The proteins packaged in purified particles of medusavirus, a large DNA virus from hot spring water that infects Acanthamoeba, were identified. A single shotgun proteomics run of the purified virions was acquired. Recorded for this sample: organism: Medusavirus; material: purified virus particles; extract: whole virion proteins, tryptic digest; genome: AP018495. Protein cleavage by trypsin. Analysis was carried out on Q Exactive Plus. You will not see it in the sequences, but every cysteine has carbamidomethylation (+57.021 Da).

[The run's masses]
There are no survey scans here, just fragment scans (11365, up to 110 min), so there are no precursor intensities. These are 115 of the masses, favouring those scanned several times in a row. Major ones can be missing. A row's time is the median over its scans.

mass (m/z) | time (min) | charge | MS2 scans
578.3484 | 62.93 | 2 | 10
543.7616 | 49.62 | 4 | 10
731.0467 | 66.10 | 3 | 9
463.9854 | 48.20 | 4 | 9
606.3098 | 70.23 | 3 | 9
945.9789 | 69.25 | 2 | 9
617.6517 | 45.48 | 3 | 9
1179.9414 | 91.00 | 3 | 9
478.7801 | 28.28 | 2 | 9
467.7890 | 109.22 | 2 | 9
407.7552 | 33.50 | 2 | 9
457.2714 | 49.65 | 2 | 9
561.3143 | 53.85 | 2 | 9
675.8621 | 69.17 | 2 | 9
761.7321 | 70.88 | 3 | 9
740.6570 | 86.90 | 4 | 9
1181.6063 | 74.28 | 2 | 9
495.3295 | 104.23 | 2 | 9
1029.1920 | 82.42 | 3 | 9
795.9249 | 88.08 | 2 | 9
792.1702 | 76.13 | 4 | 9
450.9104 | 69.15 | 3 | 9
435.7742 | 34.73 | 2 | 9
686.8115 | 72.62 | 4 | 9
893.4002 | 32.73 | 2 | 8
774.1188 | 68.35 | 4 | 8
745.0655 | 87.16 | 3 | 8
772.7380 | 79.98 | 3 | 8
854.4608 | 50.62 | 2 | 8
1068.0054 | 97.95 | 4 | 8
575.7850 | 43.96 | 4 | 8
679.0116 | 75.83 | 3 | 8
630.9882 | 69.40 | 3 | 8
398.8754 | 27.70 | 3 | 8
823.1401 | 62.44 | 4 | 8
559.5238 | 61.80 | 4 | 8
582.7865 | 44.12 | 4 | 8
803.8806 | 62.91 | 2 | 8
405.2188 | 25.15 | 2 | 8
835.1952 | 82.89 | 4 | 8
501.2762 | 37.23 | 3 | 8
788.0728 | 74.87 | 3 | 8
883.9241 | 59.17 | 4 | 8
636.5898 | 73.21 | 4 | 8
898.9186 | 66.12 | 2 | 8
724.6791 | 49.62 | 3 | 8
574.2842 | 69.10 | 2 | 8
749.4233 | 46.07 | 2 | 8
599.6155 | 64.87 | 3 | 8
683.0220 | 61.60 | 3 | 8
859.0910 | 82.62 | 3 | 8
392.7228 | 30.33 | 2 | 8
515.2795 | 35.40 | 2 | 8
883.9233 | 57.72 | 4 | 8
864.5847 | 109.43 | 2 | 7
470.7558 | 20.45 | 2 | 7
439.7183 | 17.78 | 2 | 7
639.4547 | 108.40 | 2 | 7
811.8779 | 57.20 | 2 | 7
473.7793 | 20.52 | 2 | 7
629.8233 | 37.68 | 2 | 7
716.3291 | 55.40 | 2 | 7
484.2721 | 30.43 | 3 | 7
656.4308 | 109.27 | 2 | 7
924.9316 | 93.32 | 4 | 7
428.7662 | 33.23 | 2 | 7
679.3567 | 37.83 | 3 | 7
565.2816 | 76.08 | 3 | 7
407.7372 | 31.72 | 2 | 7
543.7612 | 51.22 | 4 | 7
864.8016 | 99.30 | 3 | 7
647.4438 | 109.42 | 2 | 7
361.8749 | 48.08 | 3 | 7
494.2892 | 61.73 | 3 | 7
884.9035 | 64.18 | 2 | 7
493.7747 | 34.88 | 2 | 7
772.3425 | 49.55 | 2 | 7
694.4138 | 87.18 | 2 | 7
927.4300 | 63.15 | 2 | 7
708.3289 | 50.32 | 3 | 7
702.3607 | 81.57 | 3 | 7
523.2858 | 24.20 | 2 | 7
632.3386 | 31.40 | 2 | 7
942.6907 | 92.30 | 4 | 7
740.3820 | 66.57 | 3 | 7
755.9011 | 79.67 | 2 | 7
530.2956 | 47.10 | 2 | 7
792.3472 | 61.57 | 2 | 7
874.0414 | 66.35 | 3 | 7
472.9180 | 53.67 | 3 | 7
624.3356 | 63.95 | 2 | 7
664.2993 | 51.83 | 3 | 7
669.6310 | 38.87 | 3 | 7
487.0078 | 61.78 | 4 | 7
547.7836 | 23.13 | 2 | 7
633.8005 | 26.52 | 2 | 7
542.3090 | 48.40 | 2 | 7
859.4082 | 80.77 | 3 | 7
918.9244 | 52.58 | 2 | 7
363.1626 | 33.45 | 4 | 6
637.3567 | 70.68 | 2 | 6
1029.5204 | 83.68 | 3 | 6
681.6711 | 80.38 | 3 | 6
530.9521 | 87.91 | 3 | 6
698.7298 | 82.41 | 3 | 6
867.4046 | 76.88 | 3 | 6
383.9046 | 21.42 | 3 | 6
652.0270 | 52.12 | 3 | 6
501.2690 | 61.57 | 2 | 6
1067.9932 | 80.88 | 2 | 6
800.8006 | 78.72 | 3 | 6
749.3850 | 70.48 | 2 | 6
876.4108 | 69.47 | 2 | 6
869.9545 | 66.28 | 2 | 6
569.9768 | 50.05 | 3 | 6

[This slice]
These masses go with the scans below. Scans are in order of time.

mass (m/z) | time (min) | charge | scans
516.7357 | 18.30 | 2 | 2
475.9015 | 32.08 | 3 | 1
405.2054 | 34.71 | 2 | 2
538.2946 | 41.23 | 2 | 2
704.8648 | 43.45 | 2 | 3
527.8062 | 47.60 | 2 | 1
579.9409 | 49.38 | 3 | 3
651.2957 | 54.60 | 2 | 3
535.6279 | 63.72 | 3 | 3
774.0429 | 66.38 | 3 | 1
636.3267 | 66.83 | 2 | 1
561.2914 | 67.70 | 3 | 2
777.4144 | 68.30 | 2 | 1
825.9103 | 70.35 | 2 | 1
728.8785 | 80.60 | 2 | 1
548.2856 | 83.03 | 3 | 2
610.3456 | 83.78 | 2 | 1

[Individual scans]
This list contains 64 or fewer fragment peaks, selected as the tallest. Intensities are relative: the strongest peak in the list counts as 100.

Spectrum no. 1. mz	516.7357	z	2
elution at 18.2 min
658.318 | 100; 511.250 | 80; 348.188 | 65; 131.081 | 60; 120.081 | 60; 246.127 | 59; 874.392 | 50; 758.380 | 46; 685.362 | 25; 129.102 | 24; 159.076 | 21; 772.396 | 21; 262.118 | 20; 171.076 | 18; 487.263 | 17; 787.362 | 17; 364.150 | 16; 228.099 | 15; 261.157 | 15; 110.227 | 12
Match: ASSEFYSNK - confident
Interpreted peaks: [(261.157, "y2+"), (348.188, "y3+"), (511.250, "y4+"), (658.318, "y5+"), (787.362, "y6+"), (874.392, "y7+"), (159.076, "b2+"), (129.102, "y1-H2O+"), (228.099, "b3-H2O+"), (131.081, "a2+"), (364.150, "internal SEF"), (120.081, "Imm-F")]

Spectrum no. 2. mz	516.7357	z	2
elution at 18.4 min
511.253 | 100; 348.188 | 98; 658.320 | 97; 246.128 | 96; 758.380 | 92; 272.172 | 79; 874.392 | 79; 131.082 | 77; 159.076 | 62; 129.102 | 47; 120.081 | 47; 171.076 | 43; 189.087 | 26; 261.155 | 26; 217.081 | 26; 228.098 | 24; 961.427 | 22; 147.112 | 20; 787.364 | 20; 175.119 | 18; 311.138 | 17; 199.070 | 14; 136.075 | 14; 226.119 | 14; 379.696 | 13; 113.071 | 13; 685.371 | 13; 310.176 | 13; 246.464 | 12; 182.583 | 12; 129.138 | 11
The same precursor as scan 1 and at about the same time. Shared peaks include that scan's b2+, y2+, y3+, y4+, y5+, y6+ and y7+.
Match: ASSEFYSNK - confident
Interpreted peaks: [(147.112, "y1+"), (261.155, "y2+"), (348.188, "y3+"), (511.253, "y4+"), (658.320, "y5+"), (787.364, "y6+"), (874.392, "y7+"), (961.427, "y8+"), (159.076, "b2+"), (129.102, "y1-H2O+"), (228.098, "b3-H2O+"), (131.082, "a2+"), (189.087, "internal SE-CO"), (199.070, "internal SE-H2O"), (217.081, "internal SE"), (311.138, "internal FY"), (120.081, "Imm-F"), (136.075, "Imm-Y")]

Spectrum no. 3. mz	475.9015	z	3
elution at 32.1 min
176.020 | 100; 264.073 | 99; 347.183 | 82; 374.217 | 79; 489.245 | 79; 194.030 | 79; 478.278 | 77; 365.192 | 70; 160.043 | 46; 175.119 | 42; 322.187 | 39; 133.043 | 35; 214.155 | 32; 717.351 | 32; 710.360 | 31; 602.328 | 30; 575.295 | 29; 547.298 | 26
Match: HVQLCADLDAQR - confident
Interpreted peaks: [(175.119, "y1+"), (374.217, "y3+"), (489.245, "y4+"), (602.328, "y5+"), (717.351, "y6+"), (365.192, "b3+"), (478.278, "b4+"), (347.183, "b3-H2O+"), (133.043, "Imm-C(cam)")]

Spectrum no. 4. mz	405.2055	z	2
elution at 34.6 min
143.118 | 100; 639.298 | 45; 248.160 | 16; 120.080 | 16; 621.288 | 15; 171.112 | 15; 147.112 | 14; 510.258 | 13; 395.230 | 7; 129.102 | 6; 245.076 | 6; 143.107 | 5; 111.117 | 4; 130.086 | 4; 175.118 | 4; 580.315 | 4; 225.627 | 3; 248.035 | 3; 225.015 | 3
Match: GLEDFTK - tentative / GIEDFTK - tentative
Mass alone cannot separate the I and L versions.
Interpreted peaks (best match): [(147.112, "y1+"), (248.160, "y2+"), (395.230, "y3+"), (510.258, "y4+"), (639.298, "y5+"), (171.112, "b2+"), (129.102, "y1-H2O+"), (130.086, "y1-NH3+"), (621.288, "y5-H2O+"), (143.118, "a2+"), (245.076, "internal ED"), (120.080, "Imm-F")]

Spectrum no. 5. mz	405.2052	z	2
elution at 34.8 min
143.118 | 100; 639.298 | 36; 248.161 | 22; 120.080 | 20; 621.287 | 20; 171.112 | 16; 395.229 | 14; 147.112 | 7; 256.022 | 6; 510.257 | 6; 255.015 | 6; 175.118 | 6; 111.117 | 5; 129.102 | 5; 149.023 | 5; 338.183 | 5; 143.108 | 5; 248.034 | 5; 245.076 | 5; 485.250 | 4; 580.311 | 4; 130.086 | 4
Match: GLEDFTK - tentative / GIEDFTK - tentative
Mass alone cannot separate the I and L versions.
Interpreted peaks (best match): [(147.112, "y1+"), (248.161, "y2+"), (395.229, "y3+"), (510.257, "y4+"), (639.298, "y5+"), (171.112, "b2+"), (129.102, "y1-H2O+"), (130.086, "y1-NH3+"), (621.287, "y5-H2O+"), (143.118, "a2+"), (245.076, "internal ED"), (120.080, "Imm-F")]

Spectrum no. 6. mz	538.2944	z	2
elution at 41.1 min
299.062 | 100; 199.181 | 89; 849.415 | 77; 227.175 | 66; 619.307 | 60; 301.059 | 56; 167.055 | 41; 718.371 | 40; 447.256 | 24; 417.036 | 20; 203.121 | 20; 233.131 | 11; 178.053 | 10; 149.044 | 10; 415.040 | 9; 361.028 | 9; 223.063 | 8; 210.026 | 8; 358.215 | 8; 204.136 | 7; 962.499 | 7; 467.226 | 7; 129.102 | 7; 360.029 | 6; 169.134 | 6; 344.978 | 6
Match: ILMVGDSGVGK - confident
Interpreted peaks: [(204.136, "y2+"), (447.256, "y5+"), (619.307, "y7+"), (718.371, "y8+"), (849.415, "y9+"), (962.499, "y10+"), (227.175, "b2+"), (358.215, "b3+"), (129.102, "y1-H2O+"), (199.181, "a2+")]

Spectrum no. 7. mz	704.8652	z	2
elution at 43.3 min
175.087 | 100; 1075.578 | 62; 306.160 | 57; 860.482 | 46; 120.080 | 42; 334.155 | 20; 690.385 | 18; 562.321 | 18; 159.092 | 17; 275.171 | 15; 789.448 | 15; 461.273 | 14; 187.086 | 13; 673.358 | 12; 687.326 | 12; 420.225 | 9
Match: FWSQAVQTSVQK - confident
Interpreted peaks: [(275.171, "y2+"), (461.273, "y4+"), (562.321, "y5+"), (690.385, "y6+"), (789.448, "y7+"), (860.482, "y8+"), (1075.578, "y10+"), (334.155, "b2+"), (673.358, "y6-NH3+"), (306.160, "a2+"), (120.080, "Imm-F"), (159.092, "Imm-W")]

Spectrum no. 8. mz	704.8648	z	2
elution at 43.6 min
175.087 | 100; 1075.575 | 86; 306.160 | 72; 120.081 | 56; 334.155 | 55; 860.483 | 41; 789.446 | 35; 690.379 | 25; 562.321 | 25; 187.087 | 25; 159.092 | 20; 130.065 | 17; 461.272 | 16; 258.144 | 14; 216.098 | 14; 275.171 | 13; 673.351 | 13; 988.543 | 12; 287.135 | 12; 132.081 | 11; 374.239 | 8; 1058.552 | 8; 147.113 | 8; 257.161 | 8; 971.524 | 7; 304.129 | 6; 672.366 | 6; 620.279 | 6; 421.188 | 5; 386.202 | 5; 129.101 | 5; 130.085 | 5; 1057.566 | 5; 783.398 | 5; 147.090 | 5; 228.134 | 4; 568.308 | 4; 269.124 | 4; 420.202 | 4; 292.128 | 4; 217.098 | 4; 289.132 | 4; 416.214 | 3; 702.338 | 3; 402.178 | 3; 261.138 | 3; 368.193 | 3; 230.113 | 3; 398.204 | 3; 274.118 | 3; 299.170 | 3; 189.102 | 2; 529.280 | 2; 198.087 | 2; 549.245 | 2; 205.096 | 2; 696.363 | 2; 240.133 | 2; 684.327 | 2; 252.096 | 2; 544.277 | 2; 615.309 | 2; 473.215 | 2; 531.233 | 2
Same precursor as scan 7 and at about the same time. Recurring here: that scan's b2+, y2+, y4+, y5+, y6+, y7+, y8+ and y10+.
Match: FWSQAVQTSVQK - confident
Interpreted peaks: [(147.113, "y1+"), (275.171, "y2+"), (374.239, "y3+"), (461.272, "y4+"), (562.321, "y5+"), (690.379, "y6+"), (789.446, "y7+"), (860.483, "y8+"), (988.543, "y9+"), (1075.575, "y10+"), (334.155, "b2+"), (421.188, "b3+"), (549.245, "b4+"), (620.279, "b5+"), (129.101, "y1-H2O+"), (130.085, "y1-NH3+"), (257.161, "y2-H2O+"), (258.144, "y2-NH3+"), (672.366, "y6-H2O+"), (673.351, "y6-NH3+"), (1057.566, "y10-H2O+"), (1058.552, "y10-NH3+"), (529.280, "y10-H2O++"), (531.233, "b4-H2O+"), (306.160, "a2+"), (198.087, "internal SQ-H2O"), (216.098, "internal SQ"), (228.134, "internal VQ"), (230.113, "internal QT"), (269.124, "internal SQA-H2O"), (274.118, "internal WS"), (287.135, "internal SQA"), (299.170, "internal QAV"), (386.202, "internal SQAV"), (402.178, "internal WSQ"), (416.214, "internal VQTS"), (473.215, "internal WSQA"), (120.081, "Imm-F"), (159.092, "Imm-W")]

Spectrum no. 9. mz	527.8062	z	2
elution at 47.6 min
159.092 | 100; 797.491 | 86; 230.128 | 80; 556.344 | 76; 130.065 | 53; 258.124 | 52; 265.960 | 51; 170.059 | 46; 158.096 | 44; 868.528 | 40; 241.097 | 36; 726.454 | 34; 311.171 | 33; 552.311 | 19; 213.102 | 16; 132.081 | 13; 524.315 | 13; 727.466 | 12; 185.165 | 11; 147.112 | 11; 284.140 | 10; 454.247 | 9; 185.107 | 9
Match: WAAGLPAAAVK - confident
Interpreted peaks: [(147.112, "y1+"), (556.344, "y6+"), (726.454, "y8+"), (797.491, "y9+"), (868.528, "y10+"), (258.124, "b2+"), (230.128, "a2+"), (311.171, "internal PAAA"), (159.092, "Imm-W")]

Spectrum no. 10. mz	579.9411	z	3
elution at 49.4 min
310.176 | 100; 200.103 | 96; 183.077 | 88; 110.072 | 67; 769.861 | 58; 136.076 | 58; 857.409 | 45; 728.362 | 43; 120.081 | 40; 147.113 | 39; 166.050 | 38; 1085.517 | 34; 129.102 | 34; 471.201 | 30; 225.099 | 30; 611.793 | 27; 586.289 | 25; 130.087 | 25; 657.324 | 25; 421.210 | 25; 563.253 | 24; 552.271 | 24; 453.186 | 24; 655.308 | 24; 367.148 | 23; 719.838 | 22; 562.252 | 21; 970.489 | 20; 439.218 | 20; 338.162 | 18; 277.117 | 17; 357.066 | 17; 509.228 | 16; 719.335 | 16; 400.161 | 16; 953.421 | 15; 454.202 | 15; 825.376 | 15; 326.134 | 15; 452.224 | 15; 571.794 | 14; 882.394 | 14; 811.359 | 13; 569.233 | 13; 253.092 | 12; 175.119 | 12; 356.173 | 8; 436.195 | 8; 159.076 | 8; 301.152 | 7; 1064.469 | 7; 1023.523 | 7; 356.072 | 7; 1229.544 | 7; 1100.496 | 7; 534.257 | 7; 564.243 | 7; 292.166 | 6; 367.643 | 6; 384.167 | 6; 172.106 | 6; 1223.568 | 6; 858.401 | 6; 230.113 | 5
Match: AQTGASHDLEAAFEYK - confident
Interpreted peaks: [(147.113, "y1+"), (310.176, "y2+"), (439.218, "y3+"), (586.289, "y4+"), (657.324, "y5+"), (728.362, "y6+"), (857.409, "y7+"), (970.489, "y8+"), (1085.517, "y9+"), (611.793, "y10++"), (655.308, "y11++"), (719.335, "y13++"), (769.861, "y14++"), (200.103, "b2+"), (301.152, "b3+"), (129.102, "y1-H2O+"), (130.087, "y1-NH3+"), (292.166, "y2-H2O+"), (421.210, "y3-H2O+"), (356.173, "y6-NH3++"), (534.257, "y9-H2O++"), (825.376, "y15-NH3++"), (183.077, "b2-NH3+"), (1064.469, "b11-NH3+"), (172.106, "a2+"), (159.076, "internal TG"), (225.099, "internal SH"), (230.113, "internal QT"), (253.092, "internal HD"), (277.117, "internal FE"), (110.072, "Imm-H"), (120.081, "Imm-F"), (136.076, "Imm-Y"), (719.838, "y13++ iso1")]

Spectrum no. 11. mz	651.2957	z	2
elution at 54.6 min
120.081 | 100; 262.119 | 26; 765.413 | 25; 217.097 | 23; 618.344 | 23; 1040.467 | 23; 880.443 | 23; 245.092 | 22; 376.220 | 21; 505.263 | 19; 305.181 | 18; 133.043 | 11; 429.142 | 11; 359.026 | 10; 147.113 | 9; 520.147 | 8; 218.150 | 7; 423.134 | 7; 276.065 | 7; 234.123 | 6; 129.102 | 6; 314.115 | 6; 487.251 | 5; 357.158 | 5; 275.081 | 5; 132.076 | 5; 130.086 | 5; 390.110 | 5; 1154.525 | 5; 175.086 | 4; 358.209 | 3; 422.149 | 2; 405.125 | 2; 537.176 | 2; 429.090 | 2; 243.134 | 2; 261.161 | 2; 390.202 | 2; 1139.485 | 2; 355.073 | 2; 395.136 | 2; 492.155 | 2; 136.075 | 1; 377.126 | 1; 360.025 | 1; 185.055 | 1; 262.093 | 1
Match: FNCDFLEASAK - confident
Interpreted peaks: [(147.113, "y1+"), (218.150, "y2+"), (305.181, "y3+"), (376.220, "y4+"), (505.263, "y5+"), (618.344, "y6+"), (765.413, "y7+"), (880.443, "y8+"), (1040.467, "y9+"), (1154.525, "y10+"), (262.119, "b2+"), (422.149, "b3+"), (537.176, "b4+"), (129.102, "y1-H2O+"), (130.086, "y1-NH3+"), (358.209, "y4-H2O+"), (487.251, "y5-H2O+"), (245.092, "b2-NH3+"), (405.125, "b3-NH3+"), (520.147, "b4-NH3+"), (234.123, "a2+"), (243.134, "internal LE"), (261.161, "internal FL"), (275.081, "internal NC"), (276.065, "internal CD"), (390.110, "internal NCD"), (390.202, "internal FLE"), (423.134, "internal CDF"), (120.081, "Imm-F"), (133.043, "Imm-C(cam)")]

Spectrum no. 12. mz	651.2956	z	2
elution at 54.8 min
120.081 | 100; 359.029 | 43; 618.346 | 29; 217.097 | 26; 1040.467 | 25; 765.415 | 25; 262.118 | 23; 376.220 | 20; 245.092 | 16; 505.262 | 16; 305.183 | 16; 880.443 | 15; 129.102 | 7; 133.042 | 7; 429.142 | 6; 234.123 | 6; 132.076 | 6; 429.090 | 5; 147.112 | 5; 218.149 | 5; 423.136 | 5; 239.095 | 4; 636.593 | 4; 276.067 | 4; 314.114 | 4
Same precursor as scan 11 and at about the same time. Shared peaks include that scan's y2+, y3+, y4+, y5+, y6+, y7+, y8+ and y9+.
Match: FNCDFLEASAK - confident
Interpreted peaks: [(147.112, "y1+"), (218.149, "y2+"), (305.183, "y3+"), (376.220, "y4+"), (505.262, "y5+"), (618.346, "y6+"), (765.415, "y7+"), (880.443, "y8+"), (1040.467, "y9+"), (262.118, "b2+"), (129.102, "y1-H2O+"), (245.092, "b2-NH3+"), (234.123, "a2+"), (276.067, "internal CD"), (423.136, "internal CDF"), (120.081, "Imm-F"), (133.042, "Imm-C(cam)")]

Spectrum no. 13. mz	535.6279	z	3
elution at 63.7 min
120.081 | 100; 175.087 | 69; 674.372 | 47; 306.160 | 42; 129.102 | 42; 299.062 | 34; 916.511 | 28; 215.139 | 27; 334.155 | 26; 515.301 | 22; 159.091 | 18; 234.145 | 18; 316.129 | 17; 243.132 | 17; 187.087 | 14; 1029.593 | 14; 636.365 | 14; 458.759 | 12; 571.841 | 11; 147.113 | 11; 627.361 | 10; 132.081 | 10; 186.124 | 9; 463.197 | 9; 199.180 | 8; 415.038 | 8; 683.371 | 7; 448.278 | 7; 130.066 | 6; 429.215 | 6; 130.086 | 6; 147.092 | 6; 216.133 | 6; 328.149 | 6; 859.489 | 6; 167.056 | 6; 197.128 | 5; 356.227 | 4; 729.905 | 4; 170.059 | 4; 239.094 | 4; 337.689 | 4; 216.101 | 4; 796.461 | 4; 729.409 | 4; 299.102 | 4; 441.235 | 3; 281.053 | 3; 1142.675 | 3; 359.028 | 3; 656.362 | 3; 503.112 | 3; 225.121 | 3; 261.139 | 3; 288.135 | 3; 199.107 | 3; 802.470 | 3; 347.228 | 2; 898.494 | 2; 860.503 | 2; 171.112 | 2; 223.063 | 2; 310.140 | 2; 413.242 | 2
Match: FWELLGGKPETLSK - confident
Interpreted peaks: [(147.113, "y1+"), (234.145, "y2+"), (347.228, "y3+"), (448.278, "y4+"), (674.372, "y6+"), (337.689, "y6++"), (802.470, "y7+"), (859.489, "y8+"), (916.511, "y9+"), (458.759, "y9++"), (1029.593, "y10+"), (515.301, "y10++"), (1142.675, "y11+"), (571.841, "y11++"), (636.365, "y12++"), (729.409, "y13++"), (334.155, "b2+"), (463.197, "b3+"), (129.102, "y1-H2O+"), (130.086, "y1-NH3+"), (216.133, "y2-H2O+"), (656.362, "y6-H2O+"), (898.494, "y9-H2O+"), (627.361, "y12-H2O++"), (306.160, "a2+"), (171.112, "internal LG"), (186.124, "internal GK"), (197.128, "internal TL-H2O"), (215.139, "internal TL"), (225.121, "internal EL-H2O"), (243.132, "internal EL"), (288.135, "internal WE-CO"), (310.140, "internal PET-H2O"), (316.129, "internal WE"), (328.149, "internal PET"), (356.227, "internal LGGK"), (413.242, "internal ELLG"), (429.215, "internal WEL"), (441.235, "internal PETL"), (120.081, "Imm-F"), (159.091, "Imm-W"), (729.905, "y13++ iso1")]

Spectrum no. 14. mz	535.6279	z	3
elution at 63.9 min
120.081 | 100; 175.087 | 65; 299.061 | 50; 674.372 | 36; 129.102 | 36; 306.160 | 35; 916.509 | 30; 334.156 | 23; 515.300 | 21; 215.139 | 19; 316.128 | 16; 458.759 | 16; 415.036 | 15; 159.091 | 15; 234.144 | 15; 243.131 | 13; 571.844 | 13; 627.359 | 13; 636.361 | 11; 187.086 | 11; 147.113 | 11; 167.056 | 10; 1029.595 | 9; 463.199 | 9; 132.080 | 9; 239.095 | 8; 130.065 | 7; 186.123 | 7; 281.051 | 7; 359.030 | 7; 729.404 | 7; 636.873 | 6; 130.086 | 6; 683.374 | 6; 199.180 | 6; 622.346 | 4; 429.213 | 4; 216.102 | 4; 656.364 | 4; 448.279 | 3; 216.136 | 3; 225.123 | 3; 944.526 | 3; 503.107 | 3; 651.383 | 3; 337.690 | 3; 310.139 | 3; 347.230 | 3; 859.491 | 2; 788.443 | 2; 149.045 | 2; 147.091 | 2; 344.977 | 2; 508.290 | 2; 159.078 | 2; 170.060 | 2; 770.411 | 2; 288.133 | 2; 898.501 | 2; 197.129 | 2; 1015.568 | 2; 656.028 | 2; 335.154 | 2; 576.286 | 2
The same precursor as scan 13 and at about the same time. Shared peaks include that scan's y8+, y9+, y9++, y10+, y10++, y11++, y12++ and y13++.
Match: FWELLGGKPETLSK - confident
Interpreted peaks: [(147.113, "y1+"), (234.144, "y2+"), (347.230, "y3+"), (448.279, "y4+"), (674.372, "y6+"), (337.690, "y6++"), (859.491, "y8+"), (916.509, "y9+"), (458.759, "y9++"), (1029.595, "y10+"), (515.300, "y10++"), (571.844, "y11++"), (636.361, "y12++"), (729.404, "y13++"), (334.156, "b2+"), (463.199, "b3+"), (576.286, "b4+"), (129.102, "y1-H2O+"), (130.086, "y1-NH3+"), (216.136, "y2-H2O+"), (656.364, "y6-H2O+"), (898.501, "y9-H2O+"), (627.359, "y12-H2O++"), (306.160, "a2+"), (186.123, "internal GK"), (197.129, "internal TL-H2O"), (215.139, "internal TL"), (288.133, "internal WE-CO"), (316.128, "internal WE"), (429.213, "internal WEL"), (120.081, "Imm-F"), (159.091, "Imm-W")]

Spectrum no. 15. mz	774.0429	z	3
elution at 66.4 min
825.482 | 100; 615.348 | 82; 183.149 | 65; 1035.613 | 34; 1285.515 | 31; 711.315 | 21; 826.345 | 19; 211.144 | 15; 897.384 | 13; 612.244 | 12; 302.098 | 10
Match: HMLDDVDADSDAPIPLPNVTGK - fairly confident
Interpreted peaks: [(615.348, "y6+"), (825.482, "y8+"), (1035.613, "y10+"), (612.244, "b5+"), (711.315, "b6+"), (826.345, "b7+"), (897.384, "b8+"), (1285.515, "b12+"), (183.149, "internal PI-CO"), (211.144, "internal PI"), (302.098, "internal DAD")]

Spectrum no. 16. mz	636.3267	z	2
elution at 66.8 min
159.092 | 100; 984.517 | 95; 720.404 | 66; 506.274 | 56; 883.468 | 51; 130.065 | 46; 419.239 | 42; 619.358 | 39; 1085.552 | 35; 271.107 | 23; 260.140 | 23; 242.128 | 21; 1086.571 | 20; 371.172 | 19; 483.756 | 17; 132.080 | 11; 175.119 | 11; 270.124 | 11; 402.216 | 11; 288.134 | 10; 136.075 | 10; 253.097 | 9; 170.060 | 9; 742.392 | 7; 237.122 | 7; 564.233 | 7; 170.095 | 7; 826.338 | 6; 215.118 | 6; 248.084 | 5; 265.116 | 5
Match: WTTYTLSPFR - confident
Interpreted peaks: [(175.119, "y1+"), (419.239, "y3+"), (506.274, "y4+"), (619.358, "y5+"), (720.404, "y6+"), (883.468, "y7+"), (984.517, "y8+"), (1085.552, "y9+"), (288.134, "b2+"), (402.216, "y3-NH3+"), (483.756, "y8-H2O++"), (270.124, "b2-H2O+"), (371.172, "b3-H2O+"), (260.140, "a2+"), (136.075, "Imm-Y"), (159.092, "Imm-W")]

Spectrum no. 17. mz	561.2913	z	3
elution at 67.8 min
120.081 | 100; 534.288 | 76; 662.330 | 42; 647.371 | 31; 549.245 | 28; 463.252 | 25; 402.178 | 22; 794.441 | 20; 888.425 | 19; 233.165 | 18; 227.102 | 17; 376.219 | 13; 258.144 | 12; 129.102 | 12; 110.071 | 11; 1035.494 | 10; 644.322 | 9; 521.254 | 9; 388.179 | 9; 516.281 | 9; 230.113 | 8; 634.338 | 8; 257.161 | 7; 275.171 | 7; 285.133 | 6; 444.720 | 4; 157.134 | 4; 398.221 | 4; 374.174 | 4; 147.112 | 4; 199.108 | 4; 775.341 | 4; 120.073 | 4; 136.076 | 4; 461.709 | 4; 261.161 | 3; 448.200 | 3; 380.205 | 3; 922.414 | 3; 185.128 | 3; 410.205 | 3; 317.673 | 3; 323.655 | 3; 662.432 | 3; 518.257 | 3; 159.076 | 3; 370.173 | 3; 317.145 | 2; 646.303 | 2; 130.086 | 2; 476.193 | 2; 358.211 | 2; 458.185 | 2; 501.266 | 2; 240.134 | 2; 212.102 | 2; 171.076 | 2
Match: TYHFLPEFLASTQK - confident
Interpreted peaks: [(147.112, "y1+"), (275.171, "y2+"), (376.219, "y3+"), (463.252, "y4+"), (534.288, "y5+"), (647.371, "y6+"), (794.441, "y7+"), (402.178, "b3+"), (549.245, "b4+"), (662.330, "b5+"), (888.425, "b7+"), (444.720, "b7++"), (1035.494, "b8+"), (129.102, "y1-H2O+"), (130.086, "y1-NH3+"), (257.161, "y2-H2O+"), (258.144, "y2-NH3+"), (358.211, "y3-H2O+"), (516.281, "y5-H2O+"), (644.322, "b5-H2O+"), (521.254, "a4+"), (634.338, "a5+"), (157.134, "internal LA-CO"), (159.076, "internal AS"), (185.128, "internal LA"), (199.108, "internal PE-CO"), (212.102, "internal TQ-H2O"), (227.102, "internal PE"), (230.113, "internal TQ"), (233.165, "internal FL-CO"), (261.161, "internal FL"), (285.133, "internal HF"), (317.145, "internal STQ"), (374.174, "internal PEF"), (398.221, "internal HFL"), (448.200, "internal YHF"), (110.071, "Imm-H"), (120.081, "Imm-F"), (136.076, "Imm-Y")]

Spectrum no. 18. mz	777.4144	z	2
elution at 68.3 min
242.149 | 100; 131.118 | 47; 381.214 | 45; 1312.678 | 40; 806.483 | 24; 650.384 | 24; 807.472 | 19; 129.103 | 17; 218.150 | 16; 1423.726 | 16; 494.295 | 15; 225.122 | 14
Match: LQYDDLGVGVIYAK - fairly confident
Interpreted peaks: [(218.150, "y2+"), (381.214, "y3+"), (494.295, "y4+"), (650.384, "y6+"), (806.483, "y8+"), (1312.678, "y12+"), (242.149, "b2+"), (129.103, "y1-H2O+"), (1423.726, "y13-NH3+"), (225.122, "b2-NH3+")]

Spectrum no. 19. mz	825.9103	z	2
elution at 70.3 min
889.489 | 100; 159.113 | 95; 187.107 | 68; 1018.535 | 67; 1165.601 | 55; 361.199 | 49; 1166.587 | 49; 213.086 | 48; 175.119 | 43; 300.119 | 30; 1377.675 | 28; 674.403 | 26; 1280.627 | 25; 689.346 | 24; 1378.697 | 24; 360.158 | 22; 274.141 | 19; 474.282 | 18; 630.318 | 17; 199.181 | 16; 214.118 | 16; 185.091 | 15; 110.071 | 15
Match: SVSPDFESQSLLWR - confident
Interpreted peaks: [(175.119, "y1+"), (361.199, "y2+"), (474.282, "y3+"), (674.403, "y5+"), (889.489, "y7+"), (1018.535, "y8+"), (1165.601, "y9+"), (1280.627, "y10+"), (1377.675, "y11+"), (689.346, "y11++"), (187.107, "b2+"), (274.141, "b3+"), (159.113, "a2+"), (185.091, "internal SP"), (213.086, "internal PD"), (300.119, "internal SPD"), (360.158, "internal PDF")]

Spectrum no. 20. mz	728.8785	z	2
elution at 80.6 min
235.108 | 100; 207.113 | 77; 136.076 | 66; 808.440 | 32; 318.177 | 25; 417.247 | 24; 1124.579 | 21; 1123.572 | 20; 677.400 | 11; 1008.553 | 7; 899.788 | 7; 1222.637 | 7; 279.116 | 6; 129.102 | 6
Match: YAVDSIMFLVGNK - confident
Interpreted peaks: [(318.177, "y3+"), (417.247, "y4+"), (677.400, "y6+"), (808.440, "y7+"), (1008.553, "y9+"), (1123.572, "y10+"), (1222.637, "y11+"), (235.108, "b2+"), (129.102, "y1-H2O+"), (207.113, "a2+"), (279.116, "internal MF"), (136.076, "Imm-Y"), (1124.579, "y10+ iso1")]

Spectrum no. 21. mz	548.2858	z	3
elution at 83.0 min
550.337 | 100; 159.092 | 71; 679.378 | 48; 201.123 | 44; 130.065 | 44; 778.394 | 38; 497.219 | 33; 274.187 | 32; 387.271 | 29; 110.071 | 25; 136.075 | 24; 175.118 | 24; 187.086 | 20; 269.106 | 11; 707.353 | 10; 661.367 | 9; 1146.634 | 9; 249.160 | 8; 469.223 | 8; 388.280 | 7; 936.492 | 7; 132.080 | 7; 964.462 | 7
Match: DLMHPLAWEYIVR - confident
Interpreted peaks: [(175.118, "y1+"), (274.187, "y2+"), (387.271, "y3+"), (550.337, "y4+"), (679.378, "y5+"), (936.492, "y7+"), (1146.634, "y9+"), (497.219, "b4+"), (707.353, "b6+"), (778.394, "b7+"), (964.462, "b8+"), (661.367, "y5-H2O+"), (201.123, "a2+"), (469.223, "a4+"), (269.106, "internal MH"), (110.071, "Imm-H"), (136.075, "Imm-Y"), (159.092, "Imm-W")]

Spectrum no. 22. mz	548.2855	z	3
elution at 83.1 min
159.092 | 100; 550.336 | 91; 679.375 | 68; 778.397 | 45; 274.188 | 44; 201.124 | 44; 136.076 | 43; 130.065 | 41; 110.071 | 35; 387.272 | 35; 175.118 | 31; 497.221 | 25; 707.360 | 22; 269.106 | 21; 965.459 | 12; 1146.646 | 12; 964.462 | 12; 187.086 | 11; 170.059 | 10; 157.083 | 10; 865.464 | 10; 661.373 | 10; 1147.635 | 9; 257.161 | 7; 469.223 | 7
The same precursor as scan 21 and at about the same time. The peaks in common include scan 21's b7+, b8+, y1+, y2+, y3+, y4+, y5+ and y9+.
Match: DLMHPLAWEYIVR - confident
Interpreted peaks: [(175.118, "y1+"), (274.188, "y2+"), (387.272, "y3+"), (550.336, "y4+"), (679.375, "y5+"), (865.464, "y6+"), (1146.646, "y9+"), (497.221, "b4+"), (707.360, "b6+"), (778.397, "b7+"), (964.462, "b8+"), (257.161, "y2-NH3+"), (661.373, "y5-H2O+"), (201.124, "a2+"), (469.223, "a4+"), (269.106, "internal MH"), (110.071, "Imm-H"), (136.076, "Imm-Y"), (159.092, "Imm-W"), (965.459, "b8+ iso1")]

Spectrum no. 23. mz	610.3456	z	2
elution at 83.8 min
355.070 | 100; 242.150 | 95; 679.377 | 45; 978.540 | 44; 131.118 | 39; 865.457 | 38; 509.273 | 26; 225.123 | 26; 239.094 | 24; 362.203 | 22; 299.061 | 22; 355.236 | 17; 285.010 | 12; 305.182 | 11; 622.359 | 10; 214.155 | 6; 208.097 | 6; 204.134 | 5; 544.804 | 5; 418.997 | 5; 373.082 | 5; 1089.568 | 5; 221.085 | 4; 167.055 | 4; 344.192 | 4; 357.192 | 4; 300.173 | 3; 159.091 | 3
Match: LQLWGLFGTGK - confident
Interpreted peaks: [(204.134, "y2+"), (305.182, "y3+"), (362.203, "y4+"), (509.273, "y5+"), (622.359, "y6+"), (679.377, "y7+"), (865.457, "y8+"), (978.540, "y9+"), (242.150, "b2+"), (355.236, "b3+"), (344.192, "y4-H2O+"), (1089.568, "y10-NH3+"), (225.123, "b2-NH3+"), (214.155, "a2+"), (300.173, "internal LW"), (357.192, "internal LWG"), (159.091, "Imm-W")]

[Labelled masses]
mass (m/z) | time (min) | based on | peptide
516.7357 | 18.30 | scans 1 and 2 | ASSEFYSNK
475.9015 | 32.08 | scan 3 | HVQLCADLDAQR
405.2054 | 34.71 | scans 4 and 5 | GLEDFTK (I or L uncertain)
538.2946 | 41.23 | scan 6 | ILMVGDSGVGK
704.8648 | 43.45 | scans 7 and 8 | FWSQAVQTSVQK
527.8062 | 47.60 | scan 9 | WAAGLPAAAVK
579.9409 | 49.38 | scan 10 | AQTGASHDLEAAFEYK
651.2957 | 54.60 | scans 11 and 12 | FNCDFLEASAK
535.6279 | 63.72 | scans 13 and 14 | FWELLGGKPETLSK
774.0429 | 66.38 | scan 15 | HMLDDVDADSDAPIPLPNVTGK
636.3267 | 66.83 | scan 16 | WTTYTLSPFR
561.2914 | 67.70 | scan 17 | TYHFLPEFLASTQK
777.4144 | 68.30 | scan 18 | LQYDDLGVGVIYAK
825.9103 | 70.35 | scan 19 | SVSPDFESQSLLWR
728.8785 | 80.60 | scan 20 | YAVDSIMFLVGNK
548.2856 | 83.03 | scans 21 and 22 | DLMHPLAWEYIVR
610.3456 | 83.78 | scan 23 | LQLWGLFGTGK